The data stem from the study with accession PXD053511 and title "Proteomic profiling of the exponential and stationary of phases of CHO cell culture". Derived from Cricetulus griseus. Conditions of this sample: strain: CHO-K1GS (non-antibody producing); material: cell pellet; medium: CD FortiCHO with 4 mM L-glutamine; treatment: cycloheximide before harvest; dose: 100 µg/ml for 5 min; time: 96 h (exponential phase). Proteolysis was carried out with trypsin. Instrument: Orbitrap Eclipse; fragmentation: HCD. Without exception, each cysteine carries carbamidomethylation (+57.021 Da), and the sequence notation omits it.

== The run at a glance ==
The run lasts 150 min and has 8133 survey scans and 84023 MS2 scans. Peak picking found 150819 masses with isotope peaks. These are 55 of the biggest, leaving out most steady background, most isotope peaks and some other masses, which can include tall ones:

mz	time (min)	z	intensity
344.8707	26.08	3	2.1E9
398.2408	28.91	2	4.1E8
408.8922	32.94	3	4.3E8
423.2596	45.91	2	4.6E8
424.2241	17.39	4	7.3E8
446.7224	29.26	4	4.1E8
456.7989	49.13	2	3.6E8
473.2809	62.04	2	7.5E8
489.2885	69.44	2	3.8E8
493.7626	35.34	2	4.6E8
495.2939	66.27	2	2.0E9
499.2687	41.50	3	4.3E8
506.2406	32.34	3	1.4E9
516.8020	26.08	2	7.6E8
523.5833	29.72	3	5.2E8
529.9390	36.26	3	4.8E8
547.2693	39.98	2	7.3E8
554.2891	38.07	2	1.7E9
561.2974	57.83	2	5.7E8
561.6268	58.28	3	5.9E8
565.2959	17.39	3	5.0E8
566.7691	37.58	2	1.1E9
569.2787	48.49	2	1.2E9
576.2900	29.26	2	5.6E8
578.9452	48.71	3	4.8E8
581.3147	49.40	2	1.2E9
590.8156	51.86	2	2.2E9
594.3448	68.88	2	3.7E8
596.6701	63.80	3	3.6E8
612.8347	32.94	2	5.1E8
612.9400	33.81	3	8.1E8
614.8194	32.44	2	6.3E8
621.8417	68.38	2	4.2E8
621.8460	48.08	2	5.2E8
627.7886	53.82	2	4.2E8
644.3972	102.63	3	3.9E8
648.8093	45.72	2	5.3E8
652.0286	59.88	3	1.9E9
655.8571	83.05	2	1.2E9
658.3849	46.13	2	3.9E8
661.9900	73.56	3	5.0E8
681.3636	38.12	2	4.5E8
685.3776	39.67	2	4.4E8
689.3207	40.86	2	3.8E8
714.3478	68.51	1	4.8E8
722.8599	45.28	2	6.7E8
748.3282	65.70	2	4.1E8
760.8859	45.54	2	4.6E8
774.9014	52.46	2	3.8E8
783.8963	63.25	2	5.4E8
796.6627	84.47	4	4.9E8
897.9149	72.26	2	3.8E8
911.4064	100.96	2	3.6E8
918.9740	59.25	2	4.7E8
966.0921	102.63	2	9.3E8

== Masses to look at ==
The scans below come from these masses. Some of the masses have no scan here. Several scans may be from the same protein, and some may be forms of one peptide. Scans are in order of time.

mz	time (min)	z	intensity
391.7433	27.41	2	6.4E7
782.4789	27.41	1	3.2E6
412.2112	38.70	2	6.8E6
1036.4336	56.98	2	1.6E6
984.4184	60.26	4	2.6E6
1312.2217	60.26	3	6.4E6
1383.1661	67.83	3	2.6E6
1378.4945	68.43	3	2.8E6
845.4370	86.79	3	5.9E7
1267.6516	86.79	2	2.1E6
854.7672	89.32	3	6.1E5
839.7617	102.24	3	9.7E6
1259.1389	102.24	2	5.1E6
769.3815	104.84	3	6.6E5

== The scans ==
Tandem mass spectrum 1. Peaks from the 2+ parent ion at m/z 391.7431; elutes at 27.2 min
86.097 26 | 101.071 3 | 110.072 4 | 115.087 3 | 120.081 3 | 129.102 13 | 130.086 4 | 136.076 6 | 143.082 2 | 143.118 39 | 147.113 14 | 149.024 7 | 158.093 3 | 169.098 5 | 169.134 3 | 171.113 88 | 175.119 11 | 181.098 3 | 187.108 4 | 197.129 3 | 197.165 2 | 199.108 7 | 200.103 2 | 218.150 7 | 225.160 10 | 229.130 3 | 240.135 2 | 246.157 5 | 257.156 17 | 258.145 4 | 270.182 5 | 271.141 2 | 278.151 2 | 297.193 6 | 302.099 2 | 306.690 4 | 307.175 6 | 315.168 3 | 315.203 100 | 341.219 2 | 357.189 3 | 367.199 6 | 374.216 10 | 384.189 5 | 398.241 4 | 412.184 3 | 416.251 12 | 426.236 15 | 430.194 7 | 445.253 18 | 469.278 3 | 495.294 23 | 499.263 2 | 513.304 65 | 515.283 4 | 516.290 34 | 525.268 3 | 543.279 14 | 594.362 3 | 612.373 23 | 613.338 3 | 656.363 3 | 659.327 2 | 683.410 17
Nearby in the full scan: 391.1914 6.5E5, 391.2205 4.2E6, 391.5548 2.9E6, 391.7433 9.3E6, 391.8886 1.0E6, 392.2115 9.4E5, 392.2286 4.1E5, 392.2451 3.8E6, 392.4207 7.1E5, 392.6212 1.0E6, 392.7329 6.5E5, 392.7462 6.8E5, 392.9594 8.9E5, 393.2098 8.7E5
Call: VAVPTPAK
Reliability: secure, 99%
Source protein: Nucleolin (Ncl, A0A8C2QPD9)
Fragment ions: y1-H2O (129.102) | y1-NH3 (130.086) | a2 (143.118) | y1 (147.113) | PA internal (169.098) | VP-CO internal (169.134) | b2 (171.113) | PT-H2O internal (181.098) | VP internal (197.129) | PT internal (199.108) | y2 (218.150) | y5++ (257.156) | b3 (270.182) | y3-H2O (297.193) | y6++ (306.690) | y3 (315.203) | PTPA internal (367.199) | y4-H2O (398.241) | y4 (416.251) | y5-H2O (495.294) | y5 (513.304) | y6-H2O (594.362) | y6 (612.373) | y7 (683.410)
Probably mixed in: KEGDLLAAQAR [z=3] - y1 (175.119) | y2 (246.157) | b2 (258.145) | b3 (315.168) | y3 (374.216) | b4 (430.194) | y4 (445.253) | y5 (516.290) | b5 (543.279) | b6 (656.363)

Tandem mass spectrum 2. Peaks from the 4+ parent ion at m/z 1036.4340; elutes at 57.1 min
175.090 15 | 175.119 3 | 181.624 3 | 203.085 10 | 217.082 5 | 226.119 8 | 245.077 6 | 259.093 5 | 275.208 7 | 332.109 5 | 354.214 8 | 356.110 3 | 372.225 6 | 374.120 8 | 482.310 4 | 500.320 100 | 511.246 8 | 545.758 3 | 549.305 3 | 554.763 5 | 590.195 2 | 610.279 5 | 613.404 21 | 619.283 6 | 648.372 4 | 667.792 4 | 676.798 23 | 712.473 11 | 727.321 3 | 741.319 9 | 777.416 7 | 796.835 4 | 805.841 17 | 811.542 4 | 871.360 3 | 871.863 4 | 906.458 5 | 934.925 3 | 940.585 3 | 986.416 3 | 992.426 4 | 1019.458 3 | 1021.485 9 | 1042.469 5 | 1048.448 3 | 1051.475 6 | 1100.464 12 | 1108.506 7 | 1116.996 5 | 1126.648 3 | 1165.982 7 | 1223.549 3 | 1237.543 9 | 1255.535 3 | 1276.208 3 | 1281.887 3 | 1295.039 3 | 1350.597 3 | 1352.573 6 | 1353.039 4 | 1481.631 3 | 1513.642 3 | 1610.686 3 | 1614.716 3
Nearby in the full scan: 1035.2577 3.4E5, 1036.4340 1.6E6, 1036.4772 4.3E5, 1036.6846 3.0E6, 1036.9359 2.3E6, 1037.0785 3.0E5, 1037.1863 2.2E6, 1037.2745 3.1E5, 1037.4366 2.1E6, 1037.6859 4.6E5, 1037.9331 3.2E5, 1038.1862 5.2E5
Call: MAPPPKEVEEDSEDEEMSEDEEDDSS[+79.9663]GEEVVIPQKK
Reliability: uncertain, 40%
Alternative assignments: MAPPPKEVEEDSEDEEMSEDEEDDS[+79.9663]SGEEVVIPQKK, uncertain, 40%; MAPPPKEVEEDSEDEEMS[+79.9663]EDEEDDSSGEEVVIPQKK, outside chance, 5%
The doubt is over which residue is modified.
Source protein: Nucleolin (Ncl, A0A8C2QPD9)
Fragment ions (best match): a2 (175.090) | b2 (203.085) | SE internal (217.082) | PQ internal (226.119) | ED internal (245.077) | EE internal (259.093) | y2 (275.208) | EDS internal (332.109) | PQK internal (354.214) | EED-H2O internal (356.110) | EED internal (374.120) | y4-H2O (482.310) | y4 (500.320) | PPPKE internal (549.305) | y5 (613.404) | PPPKEV internal (648.372) | y6 (712.473) | y7 (811.542) | y8 (940.585) | y17++ (992.426) | y19-H3PO4++ (1051.475) | y19++ (1100.464) | y20-H3PO4++ (1116.996) | y10 (1126.648) | y20++ (1165.982) | y22++ (1295.039)

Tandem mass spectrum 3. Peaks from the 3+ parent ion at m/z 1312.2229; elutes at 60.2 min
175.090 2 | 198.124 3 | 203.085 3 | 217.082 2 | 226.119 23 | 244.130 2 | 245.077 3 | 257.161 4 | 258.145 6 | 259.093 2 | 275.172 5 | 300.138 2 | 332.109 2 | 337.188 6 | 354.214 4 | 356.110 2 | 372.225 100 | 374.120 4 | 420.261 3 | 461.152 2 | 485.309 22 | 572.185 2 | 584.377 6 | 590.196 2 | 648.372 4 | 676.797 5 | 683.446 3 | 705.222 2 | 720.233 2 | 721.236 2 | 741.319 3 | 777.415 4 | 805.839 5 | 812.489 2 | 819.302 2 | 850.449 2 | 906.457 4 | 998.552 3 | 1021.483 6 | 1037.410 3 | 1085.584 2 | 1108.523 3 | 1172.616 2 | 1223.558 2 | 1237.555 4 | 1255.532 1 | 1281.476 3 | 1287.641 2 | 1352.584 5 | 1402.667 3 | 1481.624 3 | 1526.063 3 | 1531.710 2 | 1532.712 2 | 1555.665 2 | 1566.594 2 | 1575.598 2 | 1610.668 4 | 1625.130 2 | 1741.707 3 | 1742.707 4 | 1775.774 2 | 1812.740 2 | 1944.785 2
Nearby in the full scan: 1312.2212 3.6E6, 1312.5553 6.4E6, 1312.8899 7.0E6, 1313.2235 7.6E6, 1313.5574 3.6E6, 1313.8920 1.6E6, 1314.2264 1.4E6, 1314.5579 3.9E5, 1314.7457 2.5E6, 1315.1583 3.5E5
Call: MAPPPKEVEEDSEDEEMSEDEEDDSSGEEVVIPQK
Reliability: secure, 99%
Source protein: Nucleolin (Ncl, A0A8C2QPD9)
Fragment ions: a2 (175.090) | PQ-CO internal (198.124) | b2 (203.085) | SE internal (217.082) | PQ internal (226.119) | ED internal (245.077) | y2-H2O (257.161) | y2-NH3 (258.145) | EE internal (259.093) | y2 (275.172) | b3 (300.138) | EDS internal (332.109) | y3-H2O (354.214) | EED-H2O internal (356.110) | y3 (372.225) | EED internal (374.120) | PPPK internal (420.261) | EEDS internal (461.152) | y4 (485.309) | y5 (584.377) | PPPKEV internal (648.372) | y6 (683.446) | y7 (812.489) | b8 (850.449) | y9 (998.552) | y10 (1085.584) | y11 (1172.616) | b11 (1223.558) | y12 (1287.641) | y13 (1402.667) | y14 (1531.710) | y14 isotope (1532.712) | y16 (1775.774) | b16 (1812.740)

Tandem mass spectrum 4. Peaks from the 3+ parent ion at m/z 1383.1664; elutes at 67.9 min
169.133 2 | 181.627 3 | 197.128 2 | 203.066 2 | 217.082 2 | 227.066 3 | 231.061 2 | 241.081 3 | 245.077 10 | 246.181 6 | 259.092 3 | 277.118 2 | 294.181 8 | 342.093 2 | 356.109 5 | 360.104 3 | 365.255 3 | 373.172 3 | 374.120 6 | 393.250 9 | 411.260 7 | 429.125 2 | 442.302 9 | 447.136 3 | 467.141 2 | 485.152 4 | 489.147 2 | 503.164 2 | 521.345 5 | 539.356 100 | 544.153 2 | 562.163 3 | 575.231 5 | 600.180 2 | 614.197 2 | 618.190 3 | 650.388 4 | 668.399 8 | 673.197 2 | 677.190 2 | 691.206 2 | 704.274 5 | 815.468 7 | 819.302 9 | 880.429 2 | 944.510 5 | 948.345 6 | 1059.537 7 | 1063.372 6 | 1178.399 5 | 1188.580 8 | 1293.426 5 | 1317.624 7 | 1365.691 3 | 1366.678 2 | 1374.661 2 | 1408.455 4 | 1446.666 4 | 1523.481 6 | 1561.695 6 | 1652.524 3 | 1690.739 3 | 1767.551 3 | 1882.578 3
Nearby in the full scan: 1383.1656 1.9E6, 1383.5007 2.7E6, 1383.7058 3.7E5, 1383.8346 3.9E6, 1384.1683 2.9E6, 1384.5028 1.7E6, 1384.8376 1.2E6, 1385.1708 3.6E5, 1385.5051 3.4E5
Call: KEDSDEDEDDDDDEDDSDEDEEDEEEDEFEPPVVK
Reliability: secure, 99%
Source protein: a variant or close relative of Nucleolin (Ncl, A0A8C2QPD9)
Fragment ions: PV-CO internal (169.133) | PV internal (197.128) | DS internal (203.066) | ED-CO internal (217.082) | ED-H2O internal (227.066) | DD internal (231.061) | EE-H2O internal (241.081) | ED internal (245.077) | y2 (246.181) | EE internal (259.092) | EF internal (277.118) | PPV internal (294.181) | DED-H2O internal (342.093) | EDE-H2O internal (356.109) | DED internal (360.104) | b3 (373.172) | EDE internal (374.120) | PPVV internal (393.250) | y4 (442.302) | EDSD internal (447.136) | DEDE internal (489.147) | EDEE internal (503.164) | y5 (539.356) | b5 (575.231) | y6-H2O (650.388) | y6 (668.399) | b6 (704.274) | y7 (815.468) | b7 (819.302) | y8 (944.510) | b8 (948.345) | y9 (1059.537) | b9 (1063.372) | b10 (1178.399) | y10 (1188.580) | b11 (1293.426) | y11 (1317.624) | b12 (1408.455) | y12 (1446.666) | b13 (1523.481) | y13 (1561.695) | b14 (1652.524) | y14 (1690.739) | b15 (1767.551) | b16 (1882.578)

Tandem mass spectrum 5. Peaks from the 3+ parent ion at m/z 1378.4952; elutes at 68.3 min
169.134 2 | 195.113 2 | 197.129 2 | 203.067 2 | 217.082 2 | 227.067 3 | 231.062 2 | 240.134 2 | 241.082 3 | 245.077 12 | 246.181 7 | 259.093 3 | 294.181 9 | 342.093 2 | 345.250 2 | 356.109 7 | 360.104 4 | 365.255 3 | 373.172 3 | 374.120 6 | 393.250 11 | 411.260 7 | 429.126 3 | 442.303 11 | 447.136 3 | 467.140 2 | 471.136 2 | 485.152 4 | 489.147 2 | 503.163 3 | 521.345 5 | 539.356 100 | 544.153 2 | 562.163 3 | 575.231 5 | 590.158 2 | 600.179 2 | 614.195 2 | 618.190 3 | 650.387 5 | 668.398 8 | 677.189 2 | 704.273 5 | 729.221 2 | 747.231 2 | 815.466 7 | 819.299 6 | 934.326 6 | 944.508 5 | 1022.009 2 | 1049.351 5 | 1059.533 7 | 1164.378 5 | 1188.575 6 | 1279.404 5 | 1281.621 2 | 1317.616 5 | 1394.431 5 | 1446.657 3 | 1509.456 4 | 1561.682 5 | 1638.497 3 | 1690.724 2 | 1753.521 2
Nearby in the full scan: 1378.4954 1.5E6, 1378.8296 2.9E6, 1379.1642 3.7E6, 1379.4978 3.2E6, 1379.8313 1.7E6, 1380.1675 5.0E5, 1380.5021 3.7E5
Call: KEDSDEDDDDDDDEDDSDEDEEDEEEDEFEPPVVK
Reliability: secure, 99%
Source protein: Nucleolin (Ncl, A0A8C2QPD9)
Fragment ions: PV-CO internal (169.134) | PP internal (195.113) | PV internal (197.129) | DS internal (203.067) | ED-CO internal (217.082) | ED-H2O internal (227.067) | DD internal (231.062) | b2-H2O (240.134) | EE-H2O internal (241.082) | ED internal (245.077) | y2 (246.181) | EE internal (259.093) | PPV internal (294.181) | DED-H2O internal (342.093) | y3 (345.250) | EDE-H2O internal (356.109) | DED internal (360.104) | b3 (373.172) | EDE internal (374.120) | PPVV internal (393.250) | y4 (442.303) | EDSD internal (447.136) | DEDE internal (489.147) | EDEE internal (503.163) | y5 (539.356) | b5 (575.231) | y6-H2O (650.387) | y6 (668.398) | b6 (704.273) | y7 (815.466) | b7 (819.299) | b8 (934.326) | y8 (944.508) | b9 (1049.351) | y9 (1059.533) | b10 (1164.378) | y10 (1188.575) | b11 (1279.404) | y11 (1317.616) | b12 (1394.431) | y12 (1446.657) | b13 (1509.456) | y13 (1561.682) | b14 (1638.497) | y14 (1690.724) | b15 (1753.521)

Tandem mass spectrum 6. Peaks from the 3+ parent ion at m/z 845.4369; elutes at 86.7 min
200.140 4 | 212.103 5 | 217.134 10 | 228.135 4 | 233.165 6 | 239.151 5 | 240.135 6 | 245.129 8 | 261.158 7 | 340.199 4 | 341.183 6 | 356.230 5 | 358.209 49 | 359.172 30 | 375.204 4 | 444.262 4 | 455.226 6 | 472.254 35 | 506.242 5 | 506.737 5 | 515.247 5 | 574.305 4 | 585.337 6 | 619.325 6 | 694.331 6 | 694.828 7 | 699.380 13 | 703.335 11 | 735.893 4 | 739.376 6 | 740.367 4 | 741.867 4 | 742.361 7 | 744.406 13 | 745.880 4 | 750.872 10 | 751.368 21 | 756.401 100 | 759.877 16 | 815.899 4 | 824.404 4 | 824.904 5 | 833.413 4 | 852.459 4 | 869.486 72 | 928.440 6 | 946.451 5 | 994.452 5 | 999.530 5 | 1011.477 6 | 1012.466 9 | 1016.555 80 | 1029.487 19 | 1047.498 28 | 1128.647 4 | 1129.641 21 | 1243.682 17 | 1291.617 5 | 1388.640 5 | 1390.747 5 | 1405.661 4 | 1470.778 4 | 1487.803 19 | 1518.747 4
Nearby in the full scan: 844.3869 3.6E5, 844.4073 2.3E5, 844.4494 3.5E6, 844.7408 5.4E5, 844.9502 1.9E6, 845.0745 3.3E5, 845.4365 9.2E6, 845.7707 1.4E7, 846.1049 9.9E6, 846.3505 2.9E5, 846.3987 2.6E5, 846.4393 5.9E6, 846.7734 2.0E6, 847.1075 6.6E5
Call: QKVEGSESTTPFNLFIGNLNPNK
Reliability: secure, 99%
Source protein: Nucleolin (Ncl, A0A8C2QPD9)
Fragment ions: NL-CO internal (200.140) | NP internal (212.103) | PF-CO internal (217.134) | NL internal (228.135) | b2-H2O (239.151) | b2-NH3 (240.135) | PF internal (245.129) | y2 (261.158) | y3-H2O (340.199) | y3-NH3 (341.183) | b3 (356.230) | y3 (358.209) | PFN internal (359.172) | FNL internal (375.204) | y4-NH3 (455.226) | y4 (472.254) | b10-H2O++ (515.247) | y5 (585.337) | PFNLF internal (619.325) | b13-H2O++ (694.331) | b13-NH3++ (694.828) | y6 (699.380) | b13++ (703.335) | y13-NH3++ (735.893) | y7-NH3 (739.376) | b7-H2O (740.367) | y13++ (744.406) | b14-H2O++ (750.872) | b14-NH3++ (751.368) | y7 (756.401) | b14++ (759.877) | b15-H2O++ (824.404) | b15-NH3++ (824.904) | b15++ (833.413) | y8-NH3 (852.459) | y8 (869.486) | b9-H2O (928.440) | b9 (946.451) | y9-NH3 (999.530) | y9 (1016.555) | b10-H2O (1029.487) | b10 (1047.498) | y10 (1129.641) | y11 (1243.682) | b12 (1291.617) | b13-NH3 (1388.640) | y12 (1390.747) | b13 (1405.661) | y13-NH3 (1470.778) | y13 (1487.803) | b14 (1518.747)

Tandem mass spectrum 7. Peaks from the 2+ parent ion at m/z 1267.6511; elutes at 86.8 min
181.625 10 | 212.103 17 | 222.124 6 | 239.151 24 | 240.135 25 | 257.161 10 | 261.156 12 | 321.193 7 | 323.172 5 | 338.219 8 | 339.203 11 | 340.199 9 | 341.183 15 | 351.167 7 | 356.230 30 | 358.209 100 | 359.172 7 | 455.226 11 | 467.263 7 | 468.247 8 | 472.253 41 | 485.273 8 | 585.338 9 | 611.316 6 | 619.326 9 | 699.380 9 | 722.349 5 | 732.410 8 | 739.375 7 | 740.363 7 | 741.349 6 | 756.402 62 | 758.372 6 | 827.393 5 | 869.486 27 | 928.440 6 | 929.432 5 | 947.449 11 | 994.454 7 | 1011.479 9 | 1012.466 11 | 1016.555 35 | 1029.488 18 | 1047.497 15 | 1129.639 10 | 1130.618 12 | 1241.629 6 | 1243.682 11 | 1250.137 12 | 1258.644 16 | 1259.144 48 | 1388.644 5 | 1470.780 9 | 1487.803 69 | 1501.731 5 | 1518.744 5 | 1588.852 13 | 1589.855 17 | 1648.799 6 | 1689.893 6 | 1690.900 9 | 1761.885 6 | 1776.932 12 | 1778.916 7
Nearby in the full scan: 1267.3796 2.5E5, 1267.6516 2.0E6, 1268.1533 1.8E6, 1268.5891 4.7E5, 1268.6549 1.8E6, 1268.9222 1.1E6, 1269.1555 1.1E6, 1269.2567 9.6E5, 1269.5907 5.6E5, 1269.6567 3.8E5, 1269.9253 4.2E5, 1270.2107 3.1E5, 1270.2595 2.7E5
Same neutral mass as scan 6, at another charge and at about the same time. Recurring here: scan 6's y5, y6, y7, y8, y9, y10, y11 and y13.
Call: QKVEGSESTTPFNLFIGNLNPNK
Reliability: secure, 99%
Source protein: Nucleolin (Ncl, A0A8C2QPD9)
Fragment ions: NP internal (212.103) | b2-H2O (239.151) | b2-NH3 (240.135) | b2 (257.161) | y2 (261.156) | b3-H2O (338.219) | b3-NH3 (339.203) | y3-H2O (340.199) | y3-NH3 (341.183) | b3 (356.230) | y3 (358.209) | PFN internal (359.172) | y4-NH3 (455.226) | b4-H2O (467.263) | b4-NH3 (468.247) | y4 (472.253) | b4 (485.273) | y5 (585.338) | b6-H2O (611.316) | PFNLF internal (619.326) | y6 (699.380) | PFNLFI internal (732.410) | y7-NH3 (739.375) | b7-H2O (740.363) | b7-NH3 (741.349) | y7 (756.402) | b7 (758.372) | b8-H2O (827.393) | y8 (869.486) | b9-H2O (928.440) | b9-NH3 (929.432) | y9 (1016.555) | b10-H2O (1029.488) | b10 (1047.497) | y10 (1129.639) | y11 (1243.682) | precursor-H2O++ (1258.644) | precursor-NH3++ (1259.144) | b13-NH3 (1388.644) | y13-NH3 (1470.780) | y13 (1487.803) | b14-NH3 (1501.731) | b14 (1518.744) | y14 (1588.852) | y14 isotope (1589.855) | b15-NH3 (1648.799) | y15 (1689.893) | y15 isotope (1690.900) | b16-NH3 (1761.885) | y16 (1776.932)

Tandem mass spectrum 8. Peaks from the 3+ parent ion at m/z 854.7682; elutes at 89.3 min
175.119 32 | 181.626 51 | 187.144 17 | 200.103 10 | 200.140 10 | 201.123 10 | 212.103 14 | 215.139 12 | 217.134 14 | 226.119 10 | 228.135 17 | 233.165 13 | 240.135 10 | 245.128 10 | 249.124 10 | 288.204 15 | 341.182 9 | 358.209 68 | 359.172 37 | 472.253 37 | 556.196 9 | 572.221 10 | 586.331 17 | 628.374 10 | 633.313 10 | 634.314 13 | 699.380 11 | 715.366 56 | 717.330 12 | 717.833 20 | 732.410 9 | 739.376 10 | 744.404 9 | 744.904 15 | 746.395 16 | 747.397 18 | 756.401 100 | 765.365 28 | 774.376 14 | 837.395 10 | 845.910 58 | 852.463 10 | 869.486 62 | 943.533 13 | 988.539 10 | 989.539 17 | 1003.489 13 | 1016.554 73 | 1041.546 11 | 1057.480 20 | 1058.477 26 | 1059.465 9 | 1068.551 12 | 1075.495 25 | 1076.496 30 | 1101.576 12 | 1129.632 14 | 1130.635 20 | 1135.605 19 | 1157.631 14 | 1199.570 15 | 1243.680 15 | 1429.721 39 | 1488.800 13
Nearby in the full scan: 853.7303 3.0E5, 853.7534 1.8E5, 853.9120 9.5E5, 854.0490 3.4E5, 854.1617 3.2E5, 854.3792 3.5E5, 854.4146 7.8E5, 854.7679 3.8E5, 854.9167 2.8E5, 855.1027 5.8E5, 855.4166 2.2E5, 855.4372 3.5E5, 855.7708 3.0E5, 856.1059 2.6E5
Call: QKVEGS[+27.9949]ESTTPFNLFIGNLNPNK
Reliability: outside chance, 10%
Alternative assignments: QKVEGSES[+27.9949]TTPFNLFIGNLNPNK, outside chance, 10%; QKVEGSEST[+27.9949]TPFNLFIGNLNPNK, outside chance, 5%; QKVEGSESTT[+27.9949]PFNLFIGNLNPNK, outside chance, 5%
The doubt is over which residue is modified.
Source protein: Nucleolin (Ncl, A0A8C2QPD9), if the peptide is right
Fragment ions (best match): NL-CO internal (200.140) | NP internal (212.103) | PF-CO internal (217.134) | NL internal (228.135) | b2-NH3 (240.135) | PF internal (245.128) | y3-NH3 (341.182) | y3 (358.209) | PFN internal (359.172) | y4 (472.253) | y6 (699.380) | b13++ (717.330) | b13++ isotope (717.833) | PFNLFI internal (732.410) | y7-NH3 (739.376) | y13++ (744.404) | y13++ isotope (744.904) | y7 (756.401) | b14-NH3++ (765.365) | y8-NH3 (852.463) | y8 (869.486) | y9 (1016.554) | b10-H2O (1057.480) | b10-H2O isotope (1058.477) | b10 (1075.495) | b10 isotope (1076.496) | y10 (1129.632) | y11 (1243.680)

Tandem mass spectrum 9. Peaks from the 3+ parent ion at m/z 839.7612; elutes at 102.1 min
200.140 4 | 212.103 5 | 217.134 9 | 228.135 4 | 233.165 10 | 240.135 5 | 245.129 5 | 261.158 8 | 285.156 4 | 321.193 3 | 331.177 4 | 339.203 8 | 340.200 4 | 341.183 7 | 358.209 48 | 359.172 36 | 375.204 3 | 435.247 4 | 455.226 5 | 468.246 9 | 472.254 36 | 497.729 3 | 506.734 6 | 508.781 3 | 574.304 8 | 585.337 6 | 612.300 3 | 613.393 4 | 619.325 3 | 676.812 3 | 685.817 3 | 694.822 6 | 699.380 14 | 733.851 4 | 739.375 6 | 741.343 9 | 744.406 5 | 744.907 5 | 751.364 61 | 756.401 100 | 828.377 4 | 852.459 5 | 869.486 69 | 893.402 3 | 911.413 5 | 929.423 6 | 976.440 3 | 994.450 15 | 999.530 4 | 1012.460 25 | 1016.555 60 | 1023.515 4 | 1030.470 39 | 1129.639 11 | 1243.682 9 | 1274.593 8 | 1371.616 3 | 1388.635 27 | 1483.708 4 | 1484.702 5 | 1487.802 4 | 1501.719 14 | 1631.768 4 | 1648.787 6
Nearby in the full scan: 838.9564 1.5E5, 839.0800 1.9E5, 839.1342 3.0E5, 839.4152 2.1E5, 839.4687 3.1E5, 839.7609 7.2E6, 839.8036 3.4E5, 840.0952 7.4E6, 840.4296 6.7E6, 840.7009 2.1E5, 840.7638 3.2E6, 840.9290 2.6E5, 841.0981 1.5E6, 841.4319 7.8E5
Against scan 7, this peptide measures about 17.03 Da lighter. Shared peaks include scan 7's y5, y6, y7, y8, y9, y10, y11 and y13. Moved by the same mass: scan 7's b2 to 240.135, b3 to 339.203, b4 to 468.246, b7 to 741.343, b10 to 1030.470.
Call: [-17.0265]-QKVEGSESTTPFNLFIGNLNPNK
Reliability: secure, 99%
Source protein: Nucleolin (Ncl, A0A8C2QPD9)
Fragment ions: NL-CO internal (200.140) | NP internal (212.103) | PF-CO internal (217.134) | NL internal (228.135) | b2 (240.135) | PF internal (245.129) | y2 (261.158) | IGN internal (285.156) | b3-H2O (321.193) | b3 (339.203) | y3-H2O (340.200) | y3-NH3 (341.183) | y3 (358.209) | PFN internal (359.172) | FNL internal (375.204) | y8++ (435.247) | y4-NH3 (455.226) | b4 (468.246) | y4 (472.254) | b10-H2O++ (506.734) | y9++ (508.781) | y5 (585.337) | b6 (612.300) | PFNLF internal (619.325) | b13-H2O++ (685.817) | b13++ (694.822) | y6 (699.380) | y7-NH3 (739.375) | b7 (741.343) | y13++ (744.406) | y13++ isotope (744.907) | b14++ (751.364) | y7 (756.401) | b8 (828.377) | y8-NH3 (852.459) | y8 (869.486) | b9-H2O (911.413) | b9 (929.423) | y9-NH3 (999.530) | b10-H2O (1012.460) | y9 (1016.555) | b19++ (1023.515) | b10 (1030.470) | y10 (1129.639) | y11 (1243.682) | b12 (1274.593) | b13-NH3 (1371.616) | b13 (1388.635) | b14-H2O (1483.708) | b14-NH3 (1484.702) | y13 (1487.802) | b14 (1501.719) | b15-NH3 (1631.768) | b15 (1648.787)

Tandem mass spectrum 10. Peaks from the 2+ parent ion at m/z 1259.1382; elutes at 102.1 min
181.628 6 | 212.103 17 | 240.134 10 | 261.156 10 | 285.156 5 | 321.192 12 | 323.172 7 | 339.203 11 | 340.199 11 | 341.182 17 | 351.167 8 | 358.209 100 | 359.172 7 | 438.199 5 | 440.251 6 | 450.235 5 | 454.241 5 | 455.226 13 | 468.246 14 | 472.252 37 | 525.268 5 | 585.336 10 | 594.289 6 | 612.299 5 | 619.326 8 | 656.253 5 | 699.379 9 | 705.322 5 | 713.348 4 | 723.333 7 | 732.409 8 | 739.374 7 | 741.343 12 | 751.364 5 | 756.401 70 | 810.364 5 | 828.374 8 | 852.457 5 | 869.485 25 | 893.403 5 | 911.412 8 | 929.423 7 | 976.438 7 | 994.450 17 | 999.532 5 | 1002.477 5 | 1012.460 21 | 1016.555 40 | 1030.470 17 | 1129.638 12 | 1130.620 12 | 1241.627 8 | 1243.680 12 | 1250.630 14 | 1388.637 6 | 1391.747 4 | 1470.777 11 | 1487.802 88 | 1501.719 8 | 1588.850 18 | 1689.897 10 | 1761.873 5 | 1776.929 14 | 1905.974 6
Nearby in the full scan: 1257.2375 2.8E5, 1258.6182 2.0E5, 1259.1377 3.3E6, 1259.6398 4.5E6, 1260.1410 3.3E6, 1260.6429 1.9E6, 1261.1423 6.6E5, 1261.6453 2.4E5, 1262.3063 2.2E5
The same neutral mass as scan 9, at another charge and at about the same time. The peaks in common include that scan's y5, y6, y7, y8, y9, y10, y11 and y13.
Call: [-17.0265]-QKVEGSESTTPFNLFIGNLNPNK
Reliability: secure, 99%
Source protein: Nucleolin (Ncl, A0A8C2QPD9)
Fragment ions: NP internal (212.103) | b2 (240.134) | y2 (261.156) | IGN internal (285.156) | b3-H2O (321.192) | b3 (339.203) | y3-H2O (340.199) | y3-NH3 (341.182) | y3 (358.209) | PFN internal (359.172) | a4 (440.251) | b4-H2O (450.235) | y4-H2O (454.241) | y4-NH3 (455.226) | b4 (468.246) | y4 (472.252) | b5 (525.268) | y5 (585.336) | b6-H2O (594.289) | b6 (612.299) | PFNLF internal (619.326) | y6 (699.379) | a7 (713.348) | b7-H2O (723.333) | PFNLFI internal (732.409) | y7-NH3 (739.374) | b7 (741.343) | b14++ (751.364) | y7 (756.401) | b8-H2O (810.364) | b8 (828.374) | y8-NH3 (852.457) | y8 (869.485) | b9-H2O (911.412) | b9 (929.423) | y9-NH3 (999.532) | a10 (1002.477) | b10-H2O (1012.460) | y9 (1016.555) | b10 (1030.470) | y10 (1129.638) | y11 (1243.680) | precursor-NH3++ (1250.630) | b13 (1388.637) | y13-NH3 (1470.777) | y13 (1487.802) | b14 (1501.719) | y14 (1588.850) | y15 (1689.897) | b16 (1761.873) | y16 (1776.929) | y17 (1905.974)

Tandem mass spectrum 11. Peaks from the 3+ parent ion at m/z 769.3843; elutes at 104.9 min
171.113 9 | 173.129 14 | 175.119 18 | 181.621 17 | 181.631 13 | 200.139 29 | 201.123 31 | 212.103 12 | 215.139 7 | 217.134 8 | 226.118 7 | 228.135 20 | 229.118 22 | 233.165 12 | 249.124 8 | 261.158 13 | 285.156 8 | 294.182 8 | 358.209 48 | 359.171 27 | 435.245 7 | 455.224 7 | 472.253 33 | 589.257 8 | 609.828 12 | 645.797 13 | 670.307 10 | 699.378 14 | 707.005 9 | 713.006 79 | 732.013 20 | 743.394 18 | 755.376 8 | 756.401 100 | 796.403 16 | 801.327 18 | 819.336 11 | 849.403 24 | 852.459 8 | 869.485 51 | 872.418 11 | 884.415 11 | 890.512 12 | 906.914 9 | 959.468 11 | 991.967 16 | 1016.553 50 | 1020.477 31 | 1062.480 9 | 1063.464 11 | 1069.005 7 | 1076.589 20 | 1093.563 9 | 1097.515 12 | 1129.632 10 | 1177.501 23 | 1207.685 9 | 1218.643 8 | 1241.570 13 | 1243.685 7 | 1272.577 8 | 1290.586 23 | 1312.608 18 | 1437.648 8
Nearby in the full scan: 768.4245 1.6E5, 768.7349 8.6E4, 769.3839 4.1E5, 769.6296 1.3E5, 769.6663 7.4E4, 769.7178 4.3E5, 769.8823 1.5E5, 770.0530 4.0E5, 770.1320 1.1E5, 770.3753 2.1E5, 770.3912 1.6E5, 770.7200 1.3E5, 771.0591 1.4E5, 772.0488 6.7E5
Call: VEGS[+27.9949]ESTTPFNLFIGNLNPNK
Reliability: outside chance, 30%
Alternative assignments: VEGSES[+27.9949]TTPFNLFIGNLNPNK, outside chance, 30%; VEGSEST[+27.9949]TPFNLFIGNLNPNK, outside chance, 10%; VEGSESTT[+27.9949]PFNLFIGNLNPNK, outside chance, 10%
The doubt is over which residue is modified.
Source protein: Nucleolin (Ncl, A0A8C2QPD9)
Fragment ions (best match): IG internal (171.113) | NL-CO internal (200.139) | a2 (201.123) | NP internal (212.103) | NL internal (228.135) | b2 (229.118) | y2 (261.158) | IGN internal (285.156) | y3 (358.209) | PFN internal (359.171) | y8++ (435.245) | y4-NH3 (455.224) | y4 (472.253) | y6 (699.378) | y7 (756.401) | b8-H2O (801.327) | b8 (819.336) | y8-NH3 (852.459) | y8 (869.485) | y9 (1016.553) | b10 (1063.464) | y10 (1129.632) | b11 (1177.501) | y11 (1243.685) | b12-H2O (1272.577) | b12 (1290.586) | b13 (1437.648)

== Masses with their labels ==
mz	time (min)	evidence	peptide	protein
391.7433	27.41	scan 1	VAVPTPAK	Ncl
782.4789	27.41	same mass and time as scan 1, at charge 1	VAVPTPAK	Ncl
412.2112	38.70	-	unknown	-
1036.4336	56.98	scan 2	MAPPPKEVEEDSEDEEMSEDEEDDSS[+79.9663]GEEVVIPQKK (site uncertain)	Ncl
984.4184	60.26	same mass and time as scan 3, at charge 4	MAPPPKEVEEDSEDEEMSEDEEDDSSGEEVVIPQK	Ncl
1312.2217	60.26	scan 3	MAPPPKEVEEDSEDEEMSEDEEDDSSGEEVVIPQK	Ncl
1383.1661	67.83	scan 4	KEDSDEDEDDDDDEDDSDEDEEDEEEDEFEPPVVK	a variant or close relative of Ncl
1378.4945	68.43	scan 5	KEDSDEDDDDDDDEDDSDEDEEDEEEDEFEPPVVK	Ncl
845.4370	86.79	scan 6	QKVEGSESTTPFNLFIGNLNPNK	Ncl
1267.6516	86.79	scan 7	QKVEGSESTTPFNLFIGNLNPNK	Ncl
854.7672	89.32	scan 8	QKVEGS[+27.9949]ESTTPFNLFIGNLNPNK (only a guess)	Ncl, if the peptide is right
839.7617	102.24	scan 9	[-17.0265]-QKVEGSESTTPFNLFIGNLNPNK	Ncl
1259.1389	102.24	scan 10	[-17.0265]-QKVEGSESTTPFNLFIGNLNPNK	Ncl
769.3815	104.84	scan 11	VEGS[+27.9949]ESTTPFNLFIGNLNPNK (site uncertain)	Ncl

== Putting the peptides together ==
- Scans 1, 2, 3, 4, 5, 6, 7, 9, 10 and 11: 7 peptides of Nucleolin (Ncl, A0A8C2QPD9) or of its close relatives. Scan 8 may belong here too.